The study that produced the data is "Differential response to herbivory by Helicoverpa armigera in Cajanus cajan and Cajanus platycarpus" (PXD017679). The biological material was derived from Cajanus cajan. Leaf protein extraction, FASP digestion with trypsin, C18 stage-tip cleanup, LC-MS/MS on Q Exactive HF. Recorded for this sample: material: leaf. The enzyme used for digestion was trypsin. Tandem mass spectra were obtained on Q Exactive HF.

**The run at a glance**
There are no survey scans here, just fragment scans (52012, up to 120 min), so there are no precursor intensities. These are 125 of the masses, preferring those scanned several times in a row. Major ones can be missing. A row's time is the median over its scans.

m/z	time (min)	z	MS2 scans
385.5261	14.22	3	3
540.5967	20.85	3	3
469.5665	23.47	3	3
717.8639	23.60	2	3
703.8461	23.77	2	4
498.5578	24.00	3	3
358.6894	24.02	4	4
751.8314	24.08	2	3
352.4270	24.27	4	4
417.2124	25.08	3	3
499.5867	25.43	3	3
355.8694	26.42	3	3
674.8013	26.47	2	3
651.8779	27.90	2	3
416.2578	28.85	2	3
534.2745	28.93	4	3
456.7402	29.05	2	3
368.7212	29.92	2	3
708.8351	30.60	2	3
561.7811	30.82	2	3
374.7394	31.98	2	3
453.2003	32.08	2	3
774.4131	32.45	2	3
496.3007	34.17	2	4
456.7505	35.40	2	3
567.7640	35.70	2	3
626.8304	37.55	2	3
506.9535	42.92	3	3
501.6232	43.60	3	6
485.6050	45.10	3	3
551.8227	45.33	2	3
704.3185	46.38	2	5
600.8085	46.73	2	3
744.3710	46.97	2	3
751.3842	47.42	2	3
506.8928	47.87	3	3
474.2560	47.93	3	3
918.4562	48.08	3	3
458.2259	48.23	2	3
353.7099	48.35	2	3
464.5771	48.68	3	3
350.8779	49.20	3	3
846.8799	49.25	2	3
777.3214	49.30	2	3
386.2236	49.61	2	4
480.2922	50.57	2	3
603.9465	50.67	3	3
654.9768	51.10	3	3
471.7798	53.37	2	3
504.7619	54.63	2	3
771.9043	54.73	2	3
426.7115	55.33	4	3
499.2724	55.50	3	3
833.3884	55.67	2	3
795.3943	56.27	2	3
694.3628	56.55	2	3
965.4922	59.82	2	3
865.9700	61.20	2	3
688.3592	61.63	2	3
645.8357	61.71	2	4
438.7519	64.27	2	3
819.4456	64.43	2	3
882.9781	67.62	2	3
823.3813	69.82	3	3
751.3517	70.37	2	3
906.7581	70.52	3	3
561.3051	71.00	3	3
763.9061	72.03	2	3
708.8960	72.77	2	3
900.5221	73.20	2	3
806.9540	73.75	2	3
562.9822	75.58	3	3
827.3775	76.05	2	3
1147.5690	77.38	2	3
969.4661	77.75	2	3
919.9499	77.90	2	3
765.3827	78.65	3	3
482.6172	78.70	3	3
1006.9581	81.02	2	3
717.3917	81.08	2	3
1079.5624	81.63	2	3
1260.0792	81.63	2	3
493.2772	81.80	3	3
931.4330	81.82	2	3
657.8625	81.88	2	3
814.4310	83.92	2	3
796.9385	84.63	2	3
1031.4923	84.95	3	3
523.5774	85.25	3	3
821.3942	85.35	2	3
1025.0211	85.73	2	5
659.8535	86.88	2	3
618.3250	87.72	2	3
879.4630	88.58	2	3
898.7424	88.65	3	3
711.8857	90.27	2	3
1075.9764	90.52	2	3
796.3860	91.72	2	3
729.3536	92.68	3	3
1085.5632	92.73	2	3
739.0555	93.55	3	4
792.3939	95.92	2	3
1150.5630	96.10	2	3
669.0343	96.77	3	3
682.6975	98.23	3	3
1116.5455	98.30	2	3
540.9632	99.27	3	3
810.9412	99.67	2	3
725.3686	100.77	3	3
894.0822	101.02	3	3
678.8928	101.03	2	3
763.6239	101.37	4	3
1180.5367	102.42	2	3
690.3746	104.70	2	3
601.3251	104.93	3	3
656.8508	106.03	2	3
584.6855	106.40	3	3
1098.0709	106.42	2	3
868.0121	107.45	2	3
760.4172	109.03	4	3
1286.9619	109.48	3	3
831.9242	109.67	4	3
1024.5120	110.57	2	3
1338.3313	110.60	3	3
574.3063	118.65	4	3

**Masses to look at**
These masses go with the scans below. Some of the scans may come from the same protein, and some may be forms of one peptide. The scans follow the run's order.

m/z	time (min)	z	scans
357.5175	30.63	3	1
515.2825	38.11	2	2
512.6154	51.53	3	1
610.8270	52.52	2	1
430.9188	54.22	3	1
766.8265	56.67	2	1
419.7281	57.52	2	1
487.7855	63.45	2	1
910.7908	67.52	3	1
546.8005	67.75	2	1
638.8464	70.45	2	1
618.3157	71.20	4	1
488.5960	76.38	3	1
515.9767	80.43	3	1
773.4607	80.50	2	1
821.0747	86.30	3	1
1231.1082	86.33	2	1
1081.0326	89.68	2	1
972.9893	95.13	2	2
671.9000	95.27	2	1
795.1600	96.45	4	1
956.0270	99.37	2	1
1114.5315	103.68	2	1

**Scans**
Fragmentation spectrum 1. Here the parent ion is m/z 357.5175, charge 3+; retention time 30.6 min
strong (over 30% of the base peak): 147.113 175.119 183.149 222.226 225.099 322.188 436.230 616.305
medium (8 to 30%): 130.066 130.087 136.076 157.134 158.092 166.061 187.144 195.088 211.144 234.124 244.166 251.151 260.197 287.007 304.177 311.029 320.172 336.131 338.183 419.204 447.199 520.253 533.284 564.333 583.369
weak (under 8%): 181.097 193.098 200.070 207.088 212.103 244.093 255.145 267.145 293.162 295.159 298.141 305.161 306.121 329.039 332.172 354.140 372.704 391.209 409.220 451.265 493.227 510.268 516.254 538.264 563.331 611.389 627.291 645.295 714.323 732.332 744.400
Shortlist:
* AIHSEPNFR - 99%
From: Uncharacterized protein (KK1_033808, A0A151RQ57)
Explained peaks: 157.134 = a2 | 158.092 = y1-NH3 | 175.119 = y1 | 267.145 = y4++ | 304.177 = b3-H2O | 305.161 = y2-NH3 | 320.172 = internal IHS-H2O | 322.188 = b3 | 336.131 = internal HSE-H2O | 338.183 = internal IHS | 354.140 = internal HSE | 391.209 = b4-H2O | 409.220 = b4 | 419.204 = y3-NH3 | 436.230 = y3 | 510.268 = a5 | 516.254 = y4-NH3 | 520.253 = b5-H2O | 533.284 = y4 | 538.264 = b5 | 645.295 = y5-NH3 | 732.332 = b7-NH3

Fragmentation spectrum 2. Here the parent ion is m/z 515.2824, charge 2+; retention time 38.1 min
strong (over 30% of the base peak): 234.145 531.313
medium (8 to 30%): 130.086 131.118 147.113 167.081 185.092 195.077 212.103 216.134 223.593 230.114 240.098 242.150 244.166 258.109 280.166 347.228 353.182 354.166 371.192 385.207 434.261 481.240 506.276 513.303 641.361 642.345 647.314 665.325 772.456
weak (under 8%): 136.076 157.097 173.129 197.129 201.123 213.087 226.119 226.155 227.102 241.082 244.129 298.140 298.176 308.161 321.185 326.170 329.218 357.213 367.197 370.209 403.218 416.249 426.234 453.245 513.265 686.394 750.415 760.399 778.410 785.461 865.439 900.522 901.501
Shortlist:
* QELQPSLSK - 99%
From: Uncharacterized protein (KK1_033808, A0A151RQ57)
Explained peaks: 130.086 = y1-NH3 | 147.113 = y1 | 157.097 = internal PS-CO | 167.081 = internal PS-H2O | 173.129 = internal SL-CO | 185.092 = internal PS | 201.123 = internal SL | 216.134 = y2-H2O | 226.119 = internal QP | 230.114 = a2 | 234.145 = y2 | 240.098 = b2-H2O | 241.082 = b2-NH3 | 242.150 = internal LQ | 258.109 = b2 | 280.166 = internal PSL-H2O | 298.176 = internal PSL | 321.185 = y6-H2O++ | 329.218 = y3-H2O | 347.228 = y3 | 353.182 = b3-H2O | 354.166 = b3-NH3 | 371.192 = b3 | 385.207 = internal PSLS | 416.249 = y4-H2O | 426.234 = internal LQPS | 434.261 = y4 | 481.240 = b4-H2O | 506.276 = p-H2O++ | 513.303 = y5-H2O | 531.313 = y5 | 641.361 = y6-H2O | 642.345 = y6-NH3 | 665.325 = b6-H2O | 772.456 = y7 | 778.410 = b7-H2O | 865.439 = b8-H2O | 901.501 = y8

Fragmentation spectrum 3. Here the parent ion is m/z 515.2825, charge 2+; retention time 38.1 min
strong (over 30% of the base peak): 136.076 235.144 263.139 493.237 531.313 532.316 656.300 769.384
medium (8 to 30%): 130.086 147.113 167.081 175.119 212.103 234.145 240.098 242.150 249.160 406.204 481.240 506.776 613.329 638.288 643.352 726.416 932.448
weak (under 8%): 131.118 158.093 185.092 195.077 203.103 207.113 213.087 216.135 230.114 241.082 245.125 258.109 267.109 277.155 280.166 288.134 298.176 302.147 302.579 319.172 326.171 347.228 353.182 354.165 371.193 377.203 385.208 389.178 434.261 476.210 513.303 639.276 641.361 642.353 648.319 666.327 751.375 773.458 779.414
Same precursor as scan 2 and at about the same time. Recurring here: that scan's b2, b3, y1, y2, y3, y4 and y5.
Shortlist:
* QELQPSLSK - 99%
From: Uncharacterized protein (KK1_033808, A0A151RQ57)
Explained peaks: 130.086 = y1-NH3 | 147.113 = y1 | 216.135 = y2-H2O | 230.114 = a2 | 234.145 = y2 | 240.098 = b2-H2O | 241.082 = b2-NH3 | 258.109 = b2 | 347.228 = y3 | 353.182 = b3-H2O | 354.165 = b3-NH3 | 371.193 = b3 | 434.261 = y4 | 481.240 = b4-H2O | 513.303 = y5-H2O | 531.313 = y5 | 641.361 = y6-H2O

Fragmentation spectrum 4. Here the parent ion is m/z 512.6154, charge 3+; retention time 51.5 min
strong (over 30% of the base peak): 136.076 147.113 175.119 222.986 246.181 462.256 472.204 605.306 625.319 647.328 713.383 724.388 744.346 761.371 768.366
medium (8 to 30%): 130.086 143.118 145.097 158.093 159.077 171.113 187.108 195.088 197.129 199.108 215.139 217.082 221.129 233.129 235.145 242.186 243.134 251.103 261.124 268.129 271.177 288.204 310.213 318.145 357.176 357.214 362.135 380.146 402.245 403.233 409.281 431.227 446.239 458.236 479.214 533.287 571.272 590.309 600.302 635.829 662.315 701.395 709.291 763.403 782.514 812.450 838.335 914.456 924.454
Shortlist:
* LKPTSADVVYSEVK - 99%
From: Uncharacterized protein (KK1_033808, A0A151RQ57)
Explained peaks: 130.086 = y1-NH3 | 136.076 = imm(Y) | 147.113 = y1 | 242.186 = b2 | 246.181 = y2 | 357.176 = internal PTSA | 357.214 = y3-H2O | 362.135 = internal YSE-H2O | 380.146 = internal YSE | 462.256 = y4 | 472.204 = internal PTSAD | 479.214 = internal VYSE | 571.272 = internal PTSADV | 625.319 = y5 | 713.383 = b7 | 724.388 = y6 | 812.450 = b8
Likely co-fragmented peptide: TDKPYGINGGMNLR [z=3] - 175.119 = y1 | 217.082 = b2 | 288.204 = y2 | 402.245 = y3 | 533.287 = y4 | 590.309 = y5 | 647.328 = y6 | 662.315 = b6 | 761.371 = y7

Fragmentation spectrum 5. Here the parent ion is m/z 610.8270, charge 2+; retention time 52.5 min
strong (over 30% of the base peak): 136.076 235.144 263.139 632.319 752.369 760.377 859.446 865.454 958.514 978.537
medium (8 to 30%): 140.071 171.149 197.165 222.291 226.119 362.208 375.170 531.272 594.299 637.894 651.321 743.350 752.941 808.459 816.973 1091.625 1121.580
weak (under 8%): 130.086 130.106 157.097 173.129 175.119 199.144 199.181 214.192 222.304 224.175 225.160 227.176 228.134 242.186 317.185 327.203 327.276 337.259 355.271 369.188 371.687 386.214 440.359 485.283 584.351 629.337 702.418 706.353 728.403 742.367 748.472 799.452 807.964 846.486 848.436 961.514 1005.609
Shortlist:
* VYVVQTRPQM - 99%
From: Uncharacterized protein (KK1_033808, A0A151RQ57)
Explained peaks: 136.076 = imm(Y) | 171.149 = internal VV-CO | 199.144 = internal VV | 226.119 = internal PQ | 228.134 = internal VQ | 235.144 = a2 | 263.139 = b2 | 327.203 = internal VVQ | 362.208 = b3 | 371.687 = y6-H2O++ | 375.170 = y3 | 386.214 = internal QTR | 485.283 = internal VQTR | 531.272 = y4 | 632.319 = y5 | 742.367 = y6-H2O | 743.350 = y6-NH3 | 760.377 = y6 | 846.486 = b7 | 859.446 = y7 | 958.514 = y8 | 1121.580 = y9

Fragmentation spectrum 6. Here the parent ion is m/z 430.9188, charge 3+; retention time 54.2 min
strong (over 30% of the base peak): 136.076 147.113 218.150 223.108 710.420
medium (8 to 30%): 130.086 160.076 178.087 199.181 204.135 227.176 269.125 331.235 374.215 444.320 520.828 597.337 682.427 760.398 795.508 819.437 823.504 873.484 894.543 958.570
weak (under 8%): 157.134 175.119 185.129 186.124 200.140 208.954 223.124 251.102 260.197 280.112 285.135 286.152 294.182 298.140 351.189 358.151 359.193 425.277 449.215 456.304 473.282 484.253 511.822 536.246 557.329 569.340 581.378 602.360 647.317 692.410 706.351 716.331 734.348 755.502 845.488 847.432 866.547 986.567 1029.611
Shortlist:
* SYERPTILIAK - 99%
From: Uncharacterized protein (KK1_033808, A0A151RQ57)
Explained peaks: 130.086 = y1-NH3 | 136.076 = imm(Y) | 147.113 = y1 | 157.134 = internal IA-CO | 185.129 = internal IA | 199.181 = internal IL-CO | 200.140 = y2-H2O | 218.150 = y2 | 223.108 = a2 | 227.176 = internal IL | 251.102 = b2 | 286.152 = internal ER | 331.235 = y3 | 425.277 = internal PTIL | 444.320 = y4 | 449.215 = internal YER | 456.304 = y8++ | 484.253 = internal ERPT | 511.822 = y9-H2O++ | 520.828 = y9++ | 536.246 = b4 | 602.360 = y10++ | 706.351 = a6 | 716.331 = b6-H2O | 734.348 = b6 | 755.502 = y7 | 819.437 = a7 | 847.432 = b7

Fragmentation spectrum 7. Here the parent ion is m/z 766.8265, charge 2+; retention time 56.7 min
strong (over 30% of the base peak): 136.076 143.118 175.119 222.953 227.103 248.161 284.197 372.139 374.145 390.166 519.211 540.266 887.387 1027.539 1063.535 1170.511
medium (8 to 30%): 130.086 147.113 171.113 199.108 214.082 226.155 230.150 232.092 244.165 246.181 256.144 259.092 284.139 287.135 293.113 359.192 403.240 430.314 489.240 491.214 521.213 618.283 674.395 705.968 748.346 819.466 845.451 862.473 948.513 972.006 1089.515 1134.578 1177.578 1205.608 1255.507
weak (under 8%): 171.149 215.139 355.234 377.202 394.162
Shortlist:
* SSGMPWPGDEGEQR - 90%
From: Uncharacterized protein (KK1_033808, A0A151RQ57)
Explained peaks: 175.119 = y1 | 214.082 = b3-H2O | 232.092 = b3 | 489.240 = y4 | 618.283 = y5 | 887.387 = y8 | 1170.511 = y10

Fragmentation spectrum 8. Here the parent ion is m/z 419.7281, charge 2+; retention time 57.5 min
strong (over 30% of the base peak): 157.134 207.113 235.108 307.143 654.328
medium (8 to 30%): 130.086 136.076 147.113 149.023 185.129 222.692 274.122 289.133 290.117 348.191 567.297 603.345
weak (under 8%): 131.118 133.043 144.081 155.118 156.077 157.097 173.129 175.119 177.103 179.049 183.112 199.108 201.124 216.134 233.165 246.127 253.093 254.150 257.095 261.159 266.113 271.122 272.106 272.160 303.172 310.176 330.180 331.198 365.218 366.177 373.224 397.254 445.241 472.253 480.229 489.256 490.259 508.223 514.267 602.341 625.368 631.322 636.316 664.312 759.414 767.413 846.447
Shortlist:
* ALSFIC(+57.02)K - 99%
From: Uncharacterized protein (KK1_033808, A0A151RQ57)
Explained peaks: 130.086 = y1-NH3 | 133.043 = imm(C(cam)) | 147.113 = y1 | 157.134 = a2 | 185.129 = b2 | 207.113 = internal SF-CO | 233.165 = internal FI-CO | 235.108 = internal SF | 246.127 = internal IC(+57.02)-CO | 254.150 = b3-H2O | 261.159 = internal FI | 272.160 = b3 | 274.122 = internal IC(+57.02) | 289.133 = y2-H2O | 290.117 = y2-NH3 | 307.143 = y2 | 330.180 = internal LSF-H2O | 348.191 = internal LSF | 508.223 = internal SFIC(+57.02) | 567.297 = y4 | 636.316 = y5-H2O | 654.328 = y5 | 767.413 = y6
Likely co-fragmented peptide: LSIPSKWNPSK [z=3] - 201.124 = b2 | 331.198 = y3 | 445.241 = y4 | 631.322 = y5 | 759.414 = y6 | 846.447 = y7

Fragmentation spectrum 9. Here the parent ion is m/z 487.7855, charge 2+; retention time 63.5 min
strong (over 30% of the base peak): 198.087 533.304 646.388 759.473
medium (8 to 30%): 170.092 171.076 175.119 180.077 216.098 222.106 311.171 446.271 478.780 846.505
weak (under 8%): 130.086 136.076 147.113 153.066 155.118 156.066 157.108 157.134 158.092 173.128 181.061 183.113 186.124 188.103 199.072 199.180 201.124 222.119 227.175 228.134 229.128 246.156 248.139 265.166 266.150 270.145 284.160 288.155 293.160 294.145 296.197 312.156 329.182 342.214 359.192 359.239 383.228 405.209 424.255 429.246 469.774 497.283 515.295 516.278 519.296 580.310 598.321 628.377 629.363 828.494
Shortlist:
* QSILSSIAR - 99%
From: Uncharacterized protein (KK1_033808, A0A151RQ57)
Explained peaks: 157.108 = y1-H2O | 158.092 = y1-NH3 | 173.128 = internal SI-CO | 175.119 = y1 | 183.113 = internal SI-H2O | 188.103 = a2 | 198.087 = b2-H2O | 199.072 = b2-NH3 | 199.180 = internal IL-CO | 201.124 = internal SI | 216.098 = b2 | 227.175 = internal IL | 229.128 = y2-NH3 | 246.156 = y2 | 270.145 = internal LSS-H2O | 288.155 = internal LSS | 311.171 = b3-H2O | 312.156 = b3-NH3 | 329.182 = b3 | 342.214 = y3-NH3 | 359.192 = internal SSIA | 359.239 = y3 | 424.255 = b4-H2O | 429.246 = y4-NH3 | 446.271 = y4 | 478.780 = p-H2O++ | 515.295 = y5-H2O | 516.278 = y5-NH3 | 533.304 = y5 | 598.321 = b6-H2O | 628.377 = y6-H2O | 629.363 = y6-NH3 | 646.388 = y6 | 759.473 = y7 | 828.494 = y8-H2O | 846.505 = y8

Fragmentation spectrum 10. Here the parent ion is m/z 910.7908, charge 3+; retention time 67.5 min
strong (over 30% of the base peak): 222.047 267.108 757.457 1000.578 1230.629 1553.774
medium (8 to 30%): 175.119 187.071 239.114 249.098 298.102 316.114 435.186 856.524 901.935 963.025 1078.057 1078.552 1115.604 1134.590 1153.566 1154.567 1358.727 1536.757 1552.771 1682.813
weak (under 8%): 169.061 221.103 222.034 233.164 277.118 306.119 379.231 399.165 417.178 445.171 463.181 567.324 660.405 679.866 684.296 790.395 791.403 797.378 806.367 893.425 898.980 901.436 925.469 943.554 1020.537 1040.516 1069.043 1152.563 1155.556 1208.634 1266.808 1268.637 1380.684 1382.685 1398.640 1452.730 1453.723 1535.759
Shortlist:
* EGEFIDDKSTHLKDDGSVPSISLAR(+14.02) - 40%
From: Uncharacterized protein (KK1_033808, A0A151RQ57), if the peptide is right
Explained peaks: 169.061 = b2-H2O | 187.071 = b2 | 221.103 = internal TH-H2O | 239.114 = internal TH | 277.118 = internal EF | 298.102 = b3-H2O | 316.114 = b3 | 379.231 = y7++ | 435.186 = a4 | 445.171 = b4-H2O | 463.181 = b4 | 660.405 = y6 | 679.866 = y13++ | 757.457 = y7 | 856.524 = y8 | 898.980 = y17++ | 943.554 = y9 | 963.025 = y18++ | 1000.578 = y10 | 1020.537 = y19++ | 1069.043 = y20-H2O++ | 1078.057 = y20++ | 1078.552 = y20++ isotope | 1115.604 = y11 | 1134.590 = y21++ | 1230.629 = y12 | 1358.727 = y13

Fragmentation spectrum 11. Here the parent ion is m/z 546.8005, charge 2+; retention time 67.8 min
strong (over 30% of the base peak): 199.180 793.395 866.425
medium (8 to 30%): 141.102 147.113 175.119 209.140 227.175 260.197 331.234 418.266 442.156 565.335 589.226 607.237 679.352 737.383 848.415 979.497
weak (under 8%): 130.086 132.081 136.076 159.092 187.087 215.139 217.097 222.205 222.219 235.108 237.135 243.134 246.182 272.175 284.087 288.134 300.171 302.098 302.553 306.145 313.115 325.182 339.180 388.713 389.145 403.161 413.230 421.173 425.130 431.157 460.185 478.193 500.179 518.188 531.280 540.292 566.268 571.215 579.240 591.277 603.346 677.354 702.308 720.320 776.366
Shortlist:
* LIEGDFSALK - 99%
From: Uncharacterized protein (KK1_033808, A0A151RQ57)
Explained peaks: 130.086 = y1-NH3 | 147.113 = y1 | 199.180 = a2 | 215.139 = internal IE-CO | 217.097 = internal FS-H2O | 227.175 = b2 | 235.108 = internal FS | 243.134 = internal IE | 260.197 = y2 | 284.087 = internal EGD-H2O | 288.134 = internal FSA-H2O | 302.098 = internal EGD | 306.145 = internal FSA | 331.234 = y3 | 418.266 = y4 | 421.173 = internal DFSA | 565.335 = y5 | 737.383 = y7 | 848.415 = y8-H2O | 866.425 = y8

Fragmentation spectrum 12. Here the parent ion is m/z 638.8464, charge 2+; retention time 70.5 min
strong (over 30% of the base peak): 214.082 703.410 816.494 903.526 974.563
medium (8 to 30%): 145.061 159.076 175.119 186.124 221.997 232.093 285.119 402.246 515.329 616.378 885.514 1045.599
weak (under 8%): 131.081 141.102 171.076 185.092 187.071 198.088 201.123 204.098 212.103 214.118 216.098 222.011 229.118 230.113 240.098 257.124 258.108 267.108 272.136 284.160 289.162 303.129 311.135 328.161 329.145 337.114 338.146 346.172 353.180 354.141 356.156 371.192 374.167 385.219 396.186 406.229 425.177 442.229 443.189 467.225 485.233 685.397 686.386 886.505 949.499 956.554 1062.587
Shortlist:
* SGSAASLSTLLNR - 99%
From: Uncharacterized protein (KK1_033808, A0A151RQ57)
Explained peaks: 131.081 = internal SA-CO | 145.061 = b2 | 159.076 = internal SA | 175.119 = y1 | 198.088 = internal GSA-H2O | 201.123 = internal SL | 204.098 = a3 | 212.103 = internal SAA-H2O | 214.082 = b3-H2O | 216.098 = internal GSA | 230.113 = internal SAA | 232.093 = b3 | 272.136 = y2-NH3 | 285.119 = b4-H2O | 289.162 = y2 | 303.129 = b4 | 346.172 = a5 | 356.156 = b5-H2O | 374.167 = b5 | 385.219 = y3-NH3 | 402.246 = y3 | 443.189 = b6-H2O | 515.329 = y4 | 616.378 = y5 | 685.397 = y6-H2O | 686.386 = y6-NH3 | 703.410 = y6 | 816.494 = y7 | 885.514 = y8-H2O | 886.505 = y8-NH3 | 903.526 = y8 | 956.554 = y9-H2O | 974.563 = y9 | 1045.599 = y10

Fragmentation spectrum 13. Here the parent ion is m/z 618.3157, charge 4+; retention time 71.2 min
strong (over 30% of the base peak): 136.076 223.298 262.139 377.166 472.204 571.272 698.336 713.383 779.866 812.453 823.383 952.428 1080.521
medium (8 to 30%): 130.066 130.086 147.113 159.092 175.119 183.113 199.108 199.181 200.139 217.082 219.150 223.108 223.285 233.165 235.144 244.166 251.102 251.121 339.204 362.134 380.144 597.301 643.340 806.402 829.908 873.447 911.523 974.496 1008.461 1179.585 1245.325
Shortlist:
* LKPTSADVVYSEVKEGEFIDDK isolated at M+1 - 99%
From: Uncharacterized protein (KK1_033808, A0A151RQ57)
Explained peaks: 130.086 = y1-NH3 | 136.076 = imm(Y) | 147.113 = y1 | 199.108 = internal PT | 217.082 = internal SE | 223.108 = internal YS-CO | 251.102 = internal YS | 262.139 = y2 | 362.134 = internal YSE-H2O | 377.166 = y3 | 380.144 = internal YSE | 472.204 = internal PTSAD | 571.272 = internal PTSADV | 698.336 = y12++ | 713.383 = b7 | 779.866 = y13++ | 812.453 = b8 | 823.383 = y7 | 911.523 = b9 | 952.428 = y8 | 1080.521 = y9 | 1179.585 = y10

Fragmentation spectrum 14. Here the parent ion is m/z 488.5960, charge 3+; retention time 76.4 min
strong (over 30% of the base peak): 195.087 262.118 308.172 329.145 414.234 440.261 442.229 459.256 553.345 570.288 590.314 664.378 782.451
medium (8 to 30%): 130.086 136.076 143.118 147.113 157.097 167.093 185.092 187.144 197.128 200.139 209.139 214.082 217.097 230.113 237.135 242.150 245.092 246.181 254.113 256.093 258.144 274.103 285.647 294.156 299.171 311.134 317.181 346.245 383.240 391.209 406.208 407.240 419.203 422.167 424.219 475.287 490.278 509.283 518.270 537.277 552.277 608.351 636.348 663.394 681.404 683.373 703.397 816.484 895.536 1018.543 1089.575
Shortlist:
* FNIASDLIDEAKK - 90%
From: Uncharacterized protein (KK1_033808, A0A151RQ57)
Explained peaks: 130.086 = y1-NH3 | 147.113 = y1 | 245.092 = b2-NH3 | 262.118 = b2 | 346.245 = y3 | 475.287 = y4 | 590.314 = y5 | 703.397 = y6 | 816.484 = y7 | 1018.543 = y9 | 1089.575 = y10

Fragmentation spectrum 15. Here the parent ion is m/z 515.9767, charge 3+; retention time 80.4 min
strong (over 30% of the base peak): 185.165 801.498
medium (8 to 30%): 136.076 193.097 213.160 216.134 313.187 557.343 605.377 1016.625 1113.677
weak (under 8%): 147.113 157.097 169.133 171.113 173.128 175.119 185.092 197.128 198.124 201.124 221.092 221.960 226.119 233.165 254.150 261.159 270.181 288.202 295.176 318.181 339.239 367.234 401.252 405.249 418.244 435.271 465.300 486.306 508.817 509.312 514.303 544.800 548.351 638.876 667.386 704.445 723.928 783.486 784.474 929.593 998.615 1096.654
Shortlist:
* VLGYPSKPVGLFIR - 99%
From: Uncharacterized protein (KK1_033808, A0A151RQ57)
Explained peaks: 136.076 = imm(Y) | 157.097 = internal VG | 169.133 = internal PV-CO | 171.113 = internal LG | 175.119 = y1 | 185.092 = internal PS | 185.165 = a2 | 193.097 = internal GY-CO | 197.128 = internal PV | 198.124 = internal SK-H2O | 213.160 = b2 | 216.134 = internal SK | 221.092 = internal GY | 233.165 = internal LF-CO | 254.150 = internal PVG | 261.159 = internal LF | 270.181 = b3 | 288.202 = y2 | 295.176 = internal PSK-H2O | 313.187 = internal PSK | 318.181 = internal GLF | 367.234 = internal PVGL | 401.252 = y7++ | 418.244 = y3-NH3 | 435.271 = y3 | 465.300 = y8++ | 508.817 = y9++ | 514.303 = internal PVGLF | 548.351 = y4 | 557.343 = y10++ | 605.377 = y5 | 638.876 = y11++ | 667.386 = y12++ | 704.445 = y6 | 723.928 = y13++ | 784.474 = y7-NH3 | 801.498 = y7 | 929.593 = y8 | 998.615 = y9-H2O | 1016.625 = y9 | 1096.654 = y10-NH3 | 1113.677 = y10

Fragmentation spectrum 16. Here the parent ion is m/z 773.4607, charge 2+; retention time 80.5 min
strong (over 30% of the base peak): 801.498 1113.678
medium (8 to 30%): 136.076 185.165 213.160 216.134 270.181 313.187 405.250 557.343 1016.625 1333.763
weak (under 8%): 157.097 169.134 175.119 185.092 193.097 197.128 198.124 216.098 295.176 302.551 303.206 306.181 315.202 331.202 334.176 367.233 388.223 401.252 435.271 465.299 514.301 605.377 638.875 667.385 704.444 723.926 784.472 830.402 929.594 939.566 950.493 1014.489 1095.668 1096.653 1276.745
The same neutral mass as scan 15, in a different charge state and at about the same time. Recurring here: scan 15's y8, y8++, y9, y10, y10++, y11++, y12++ and y13++.
Shortlist:
* VLGYPSKPVGLFIR - 99%
From: Uncharacterized protein (KK1_033808, A0A151RQ57)
Explained peaks: 136.076 = imm(Y) | 157.097 = internal VG | 169.134 = internal PV-CO | 175.119 = y1 | 185.092 = internal PS | 185.165 = a2 | 197.128 = internal PV | 198.124 = internal SK-H2O | 213.160 = b2 | 216.134 = internal SK | 270.181 = b3 | 295.176 = internal PSK-H2O | 313.187 = internal PSK | 334.176 = internal LGY | 367.233 = internal PVGL | 401.252 = y7++ | 435.271 = y3 | 465.299 = y8++ | 514.301 = internal PVGLF | 557.343 = y10++ | 605.377 = y5 | 638.875 = y11++ | 667.385 = y12++ | 704.444 = y6 | 723.926 = y13++ | 784.472 = y7-NH3 | 801.498 = y7 | 929.594 = y8 | 1016.625 = y9 | 1095.668 = y10-H2O | 1096.653 = y10-NH3 | 1113.678 = y10 | 1276.745 = y11 | 1333.763 = y12

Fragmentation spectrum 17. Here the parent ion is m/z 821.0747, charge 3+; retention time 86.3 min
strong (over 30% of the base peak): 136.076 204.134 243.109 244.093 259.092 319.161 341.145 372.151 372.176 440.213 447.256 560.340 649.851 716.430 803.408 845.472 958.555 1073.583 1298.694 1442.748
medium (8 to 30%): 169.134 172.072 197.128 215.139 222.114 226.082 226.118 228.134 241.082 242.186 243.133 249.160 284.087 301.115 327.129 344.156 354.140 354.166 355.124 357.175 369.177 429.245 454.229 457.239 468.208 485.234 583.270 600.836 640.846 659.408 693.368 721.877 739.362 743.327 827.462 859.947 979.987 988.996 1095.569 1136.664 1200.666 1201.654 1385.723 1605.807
Shortlist:
* AGNEIEELYGSPQDIEGVIKDGK - 99%
From: Uncharacterized protein (KK1_033808, A0A151RQ57)
Explained peaks: 136.076 = imm(Y) | 172.072 = internal GN | 204.134 = y2 | 215.139 = internal EI-CO | 226.082 = b3-NH3 | 226.118 = internal PQ | 241.082 = internal EE-H2O | 242.186 = internal IK | 243.109 = b3 | 243.133 = internal EI | 244.093 = internal NE | 259.092 = internal EE | 301.115 = internal GNE | 319.161 = y3 | 341.145 = internal PQD | 344.156 = a4 | 354.140 = b4-H2O | 354.166 = internal EIE-H2O | 355.124 = b4-NH3 | 357.175 = internal NEI | 372.151 = b4 | 372.176 = internal EIE | 429.245 = y4-H2O | 447.256 = y4 | 454.229 = internal PQDI | 457.239 = a5 | 468.208 = b5-NH3 | 485.234 = b5 | 560.340 = y5 | 583.270 = internal PQDIE | 640.846 = y12-H2O++ | 649.851 = y12++ | 659.408 = y6 | 693.368 = y13++ | 716.430 = y7 | 721.877 = y14++ | 743.327 = b7 | 803.408 = y15++ | 827.462 = y8-H2O | 845.472 = y8 | 859.947 = y16++ | 958.555 = y9 | 979.987 = y18-H2O++ | 988.996 = y18++ | 1073.583 = y10 | 1298.694 = y12 | 1385.723 = y13 | 1442.748 = y14 | 1605.807 = y15

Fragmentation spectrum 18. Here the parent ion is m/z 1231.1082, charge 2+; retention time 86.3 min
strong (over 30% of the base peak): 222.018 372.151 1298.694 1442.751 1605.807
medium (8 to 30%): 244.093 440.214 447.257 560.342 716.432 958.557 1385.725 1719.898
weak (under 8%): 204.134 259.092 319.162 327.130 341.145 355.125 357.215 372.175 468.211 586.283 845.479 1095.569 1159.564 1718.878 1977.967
The same neutral mass as scan 17, at another charge and at about the same time. Recurring here: scan 17's y5, y7, y8, y9, y12, y13, y14 and y15.
Shortlist:
* AGNEIEELYGSPQDIEGVIKDGK - 99%
From: Uncharacterized protein (KK1_033808, A0A151RQ57)
Explained peaks: 204.134 = y2 | 244.093 = internal NE | 259.092 = internal EE | 319.162 = y3 | 341.145 = internal PQD | 355.125 = b4-NH3 | 357.215 = internal IKD | 372.151 = b4 | 372.175 = internal EIE | 447.257 = y4 | 468.211 = b5-NH3 | 560.342 = y5 | 716.432 = y7 | 845.479 = y8 | 958.557 = y9 | 1298.694 = y12 | 1385.725 = y13 | 1442.751 = y14 | 1605.807 = y15 | 1718.878 = y16

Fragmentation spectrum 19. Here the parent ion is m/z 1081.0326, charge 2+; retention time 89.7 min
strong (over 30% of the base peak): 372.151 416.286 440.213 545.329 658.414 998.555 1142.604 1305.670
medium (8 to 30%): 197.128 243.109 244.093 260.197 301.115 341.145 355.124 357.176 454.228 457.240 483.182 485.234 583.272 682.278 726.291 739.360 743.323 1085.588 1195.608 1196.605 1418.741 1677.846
Relative to scan 18, this peptide measures about 300.15 Da lighter. Recurring here: scan 18's b4. Moved by the same mass: scan 18's y5 to 260.197 (y2 here), y7 to 416.286 (y4 here), y8 to 545.329 (y5 here), y9 to 658.414 (y6 here), y12 to 998.555 (y9 here).
Shortlist:
* AGNEIEELYGSPQDIEGVIK - 99%
From: Uncharacterized protein (KK1_033808, A0A151RQ57)
Explained peaks: 243.109 = b3 | 244.093 = internal NE | 260.197 = y2 | 301.115 = internal GNE | 341.145 = internal PQD | 355.124 = b4-NH3 | 357.176 = internal NEI | 372.151 = b4 | 416.286 = y4 | 454.228 = internal PQDI | 457.240 = a5 | 485.234 = b5 | 545.329 = y5 | 583.272 = internal PQDIE | 658.414 = y6 | 726.291 = b7-NH3 | 743.323 = b7 | 998.555 = y9 | 1085.588 = y10 | 1142.604 = y11 | 1305.670 = y12 | 1418.741 = y13

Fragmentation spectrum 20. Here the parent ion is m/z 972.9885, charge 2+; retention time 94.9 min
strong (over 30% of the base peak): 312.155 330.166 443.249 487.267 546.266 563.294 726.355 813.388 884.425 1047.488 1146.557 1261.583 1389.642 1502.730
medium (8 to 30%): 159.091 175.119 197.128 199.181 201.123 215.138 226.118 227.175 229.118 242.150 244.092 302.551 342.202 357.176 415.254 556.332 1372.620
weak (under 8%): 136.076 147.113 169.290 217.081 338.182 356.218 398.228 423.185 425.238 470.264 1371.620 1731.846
Shortlist:
* LTDLLQDVYASYPQYR - 99%
From: Uncharacterized protein (KK1_033808, A0A151RQ57)
Explained peaks: 136.076 = imm(Y) | 175.119 = y1 | 197.128 = b2-H2O | 199.181 = internal LL-CO | 201.123 = internal DL-CO | 215.138 = b2 | 217.081 = internal TD | 226.118 = internal PQ | 227.175 = internal LL | 229.118 = internal DL | 242.150 = internal LQ | 244.092 = internal QD | 312.155 = b3-H2O | 330.166 = b3 | 338.182 = y2 | 342.202 = internal DLL | 357.176 = internal LQD | 415.254 = a4 | 425.238 = b4-H2O | 443.249 = b4 | 470.264 = internal DLLQ | 546.266 = y4-NH3 | 556.332 = b5 | 563.294 = y4 | 726.355 = y5 | 813.388 = y6 | 884.425 = y7 | 1047.488 = y8 | 1146.557 = y9 | 1261.583 = y10 | 1371.620 = y11-H2O | 1372.620 = y11-NH3 | 1389.642 = y11 | 1502.730 = y12

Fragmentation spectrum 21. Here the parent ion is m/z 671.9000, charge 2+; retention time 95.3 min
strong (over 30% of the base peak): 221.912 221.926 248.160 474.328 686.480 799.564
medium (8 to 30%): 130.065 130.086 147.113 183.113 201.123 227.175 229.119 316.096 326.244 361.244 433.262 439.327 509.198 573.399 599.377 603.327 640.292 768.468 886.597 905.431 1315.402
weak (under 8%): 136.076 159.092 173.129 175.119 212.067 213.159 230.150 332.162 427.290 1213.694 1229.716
Shortlist:
* IDNNSLLVLITK - 99%
From: Uncharacterized protein (KK1_033808, A0A151RQ57)
Explained peaks: 130.086 = y1-NH3 | 147.113 = y1 | 201.123 = a2 | 213.159 = internal LV | 227.175 = internal LL | 229.119 = b2 | 230.150 = y2-H2O | 248.160 = y2 | 326.244 = internal LLV | 361.244 = y3 | 427.290 = internal VLIT | 439.327 = internal LLVL | 474.328 = y4 | 573.399 = y5 | 640.292 = b6-NH3 | 686.480 = y6 | 799.564 = y7 | 886.597 = y8 | 1229.716 = y11

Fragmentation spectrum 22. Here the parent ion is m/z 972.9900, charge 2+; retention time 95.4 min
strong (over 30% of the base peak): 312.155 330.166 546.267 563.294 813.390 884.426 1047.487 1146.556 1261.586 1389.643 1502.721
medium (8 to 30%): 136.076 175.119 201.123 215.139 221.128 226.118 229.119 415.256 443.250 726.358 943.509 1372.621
The same precursor as scan 20. Shared peaks include scan 20's y5, y6, y7, y8, y9, y10, y11 and y12.
Shortlist:
* LTDLLQDVYASYPQYR - 99%
From: Uncharacterized protein (KK1_033808, A0A151RQ57)
Explained peaks: 136.076 = imm(Y) | 175.119 = y1 | 201.123 = internal DL-CO | 215.139 = b2 | 226.118 = internal PQ | 229.119 = internal DL | 312.155 = b3-H2O | 330.166 = b3 | 415.256 = a4 | 443.250 = b4 | 546.267 = y4-NH3 | 563.294 = y4 | 726.358 = y5 | 813.390 = y6 | 884.426 = y7 | 1047.487 = y8 | 1146.556 = y9 | 1261.586 = y10 | 1372.621 = y11-NH3 | 1389.643 = y11 | 1502.721 = y12

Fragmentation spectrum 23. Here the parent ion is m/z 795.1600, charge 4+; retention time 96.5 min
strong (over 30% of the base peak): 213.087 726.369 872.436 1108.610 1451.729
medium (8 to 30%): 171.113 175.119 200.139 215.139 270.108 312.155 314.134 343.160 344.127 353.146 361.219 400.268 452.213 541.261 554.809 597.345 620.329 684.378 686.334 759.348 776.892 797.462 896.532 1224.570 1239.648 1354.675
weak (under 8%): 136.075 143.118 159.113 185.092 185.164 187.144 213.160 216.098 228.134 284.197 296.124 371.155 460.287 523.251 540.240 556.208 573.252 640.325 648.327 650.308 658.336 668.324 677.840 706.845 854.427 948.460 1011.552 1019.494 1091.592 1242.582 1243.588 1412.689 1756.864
Shortlist:
* SVKGEEEIPDGTVAVLTPDMPDVLSHVSVR isolated at M+1 - 99%
From: Uncharacterized protein (KK1_033808, A0A151RQ57)
Explained peaks: 143.118 = internal VA-CO | 159.113 = a2 | 171.113 = internal VA | 175.119 = y1 | 185.092 = internal PD-CO | 185.164 = internal VL-CO | 187.144 = internal LT-CO | 213.087 = internal PD | 213.160 = internal VL | 215.139 = internal LT | 270.108 = internal PDG | 284.197 = internal AVL | 296.124 = internal TPD-H2O | 312.155 = internal PDV | 314.134 = internal TPD | 344.127 = internal PDM | 361.219 = y3 | 371.155 = internal PDGT | 460.287 = y4 | 541.261 = internal PDGTVA | 554.809 = y10++ | 556.208 = internal PDMPD | 597.345 = y5 | 620.329 = y11++ | 677.840 = y12++ | 684.378 = y6 | 706.845 = b14++ | 726.369 = y13++ | 759.348 = b7 | 776.892 = y14++ | 797.462 = y7 | 854.427 = b8-H2O | 872.436 = b8 | 896.532 = y8 | 1011.552 = y9 | 1091.592 = y10-NH3 | 1108.610 = y10 | 1224.570 = b12-H2O | 1239.648 = y11 | 1242.582 = b12 | 1243.588 = b12 isotope | 1354.675 = y12 | 1412.689 = b14 | 1451.729 = y13

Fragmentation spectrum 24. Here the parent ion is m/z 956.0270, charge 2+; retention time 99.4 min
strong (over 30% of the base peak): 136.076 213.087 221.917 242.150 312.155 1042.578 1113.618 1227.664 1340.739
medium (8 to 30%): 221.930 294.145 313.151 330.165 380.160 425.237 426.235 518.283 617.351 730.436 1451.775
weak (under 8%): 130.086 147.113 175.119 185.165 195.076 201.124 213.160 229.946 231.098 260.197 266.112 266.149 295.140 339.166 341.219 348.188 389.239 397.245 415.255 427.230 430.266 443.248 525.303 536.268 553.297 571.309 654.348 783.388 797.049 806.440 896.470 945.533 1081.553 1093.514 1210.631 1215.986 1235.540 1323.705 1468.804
Shortlist:
* ETVLQLNAPSQLVEELK - 99%
From: Uncharacterized protein (KK1_033808, A0A151RQ57)
Explained peaks: 130.086 = y1-NH3 | 147.113 = y1 | 185.165 = internal VL-CO | 201.124 = internal TV | 213.087 = b2-H2O | 213.160 = internal VL | 231.098 = b2 | 242.150 = internal LQ | 260.197 = y2 | 295.140 = internal PSQ-H2O | 312.155 = b3-H2O | 313.151 = internal PSQ | 330.165 = b3 | 341.219 = internal VLQ | 389.239 = y3 | 415.255 = a4 | 425.237 = b4-H2O | 426.235 = internal PSQL | 427.230 = internal QLNA | 443.248 = b4 | 518.283 = y4 | 525.303 = internal PSQLV | 553.297 = b5-H2O | 571.309 = b5 | 617.351 = y5 | 654.348 = internal PSQLVE | 730.436 = y6 | 945.533 = y8 | 1042.578 = y9 | 1113.618 = y10 | 1210.631 = y11-NH3 | 1227.664 = y11 | 1323.705 = y12-NH3 | 1340.739 = y12 | 1451.775 = y13-NH3 | 1468.804 = y13

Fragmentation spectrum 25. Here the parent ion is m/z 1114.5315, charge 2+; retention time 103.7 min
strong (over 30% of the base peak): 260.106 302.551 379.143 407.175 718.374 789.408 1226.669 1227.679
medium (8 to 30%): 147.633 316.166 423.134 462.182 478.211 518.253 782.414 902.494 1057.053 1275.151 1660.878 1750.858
Shortlist:
* VC(+57.02)FATC(+57.02)FDPNILASLQENK isolated at M+1 - 90%
From: Uncharacterized protein (KK1_033808, A0A151RQ57)
Explained peaks: 260.106 = b2 | 379.143 = internal C(+57.02)FA | 407.175 = b3 | 423.134 = internal C(+57.02)FD | 478.211 = b4 | 518.253 = y4 | 718.374 = y6 | 789.408 = y7 | 902.494 = y8 | 1226.669 = y11 | 1227.679 = y11 isotope

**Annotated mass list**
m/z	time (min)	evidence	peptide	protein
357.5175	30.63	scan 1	AIHSEPNFR	Uncharacterized protein (A0A151RQ57)
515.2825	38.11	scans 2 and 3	QELQPSLSK	Uncharacterized protein (A0A151RQ57)
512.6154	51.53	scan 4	LKPTSADVVYSEVK	Uncharacterized protein (A0A151RQ57)
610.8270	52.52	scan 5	VYVVQTRPQM	Uncharacterized protein (A0A151RQ57)
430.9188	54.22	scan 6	SYERPTILIAK	Uncharacterized protein (A0A151RQ57)
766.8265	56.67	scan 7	SSGMPWPGDEGEQR	Uncharacterized protein (A0A151RQ57)
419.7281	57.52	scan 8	ALSFIC(+57.02)K	Uncharacterized protein (A0A151RQ57)
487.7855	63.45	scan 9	QSILSSIAR	Uncharacterized protein (A0A151RQ57)
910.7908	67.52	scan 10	EGEFIDDKSTHLKDDGSVPSISLAR(+14.02) (only a guess)	Uncharacterized protein (A0A151RQ57), if the peptide is right
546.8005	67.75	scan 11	LIEGDFSALK	Uncharacterized protein (A0A151RQ57)
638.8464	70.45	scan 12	SGSAASLSTLLNR	Uncharacterized protein (A0A151RQ57)
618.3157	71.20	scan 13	LKPTSADVVYSEVKEGEFIDDK isolated at M+1	Uncharacterized protein (A0A151RQ57)
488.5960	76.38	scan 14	FNIASDLIDEAKK	Uncharacterized protein (A0A151RQ57)
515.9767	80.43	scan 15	VLGYPSKPVGLFIR	Uncharacterized protein (A0A151RQ57)
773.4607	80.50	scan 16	VLGYPSKPVGLFIR	Uncharacterized protein (A0A151RQ57)
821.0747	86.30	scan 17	AGNEIEELYGSPQDIEGVIKDGK	Uncharacterized protein (A0A151RQ57)
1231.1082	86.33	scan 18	AGNEIEELYGSPQDIEGVIKDGK	Uncharacterized protein (A0A151RQ57)
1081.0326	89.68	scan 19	AGNEIEELYGSPQDIEGVIK	Uncharacterized protein (A0A151RQ57)
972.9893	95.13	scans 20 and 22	LTDLLQDVYASYPQYR	Uncharacterized protein (A0A151RQ57)
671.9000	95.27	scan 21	IDNNSLLVLITK	Uncharacterized protein (A0A151RQ57)
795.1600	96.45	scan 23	SVKGEEEIPDGTVAVLTPDMPDVLSHVSVR isolated at M+1	Uncharacterized protein (A0A151RQ57)
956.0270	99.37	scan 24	ETVLQLNAPSQLVEELK	Uncharacterized protein (A0A151RQ57)
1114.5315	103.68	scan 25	VC(+57.02)FATC(+57.02)FDPNILASLQENK isolated at M+1	Uncharacterized protein (A0A151RQ57)

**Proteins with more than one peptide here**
- Scans 1, 2, 3, 4, 5, 6, 7, 8, 9, 11, 12, 13, 14, 15, 16, 17, 18, 19, 20, 21, 22, 23, 24 and 25: 20 peptides of Uncharacterized protein (KK1_033808, A0A151RQ57). These scans cover residues 434-445, 587-599, 640-655, 750-758, 846-854, 988-1000, 1039-1079, 1085-1103, 1109-1130, 1220-1229, 1233-1249, 1254-1267, 1352-1358, 1367-1380 and 1431-1472 of its 1472 residues. Scan 10 may belong here too.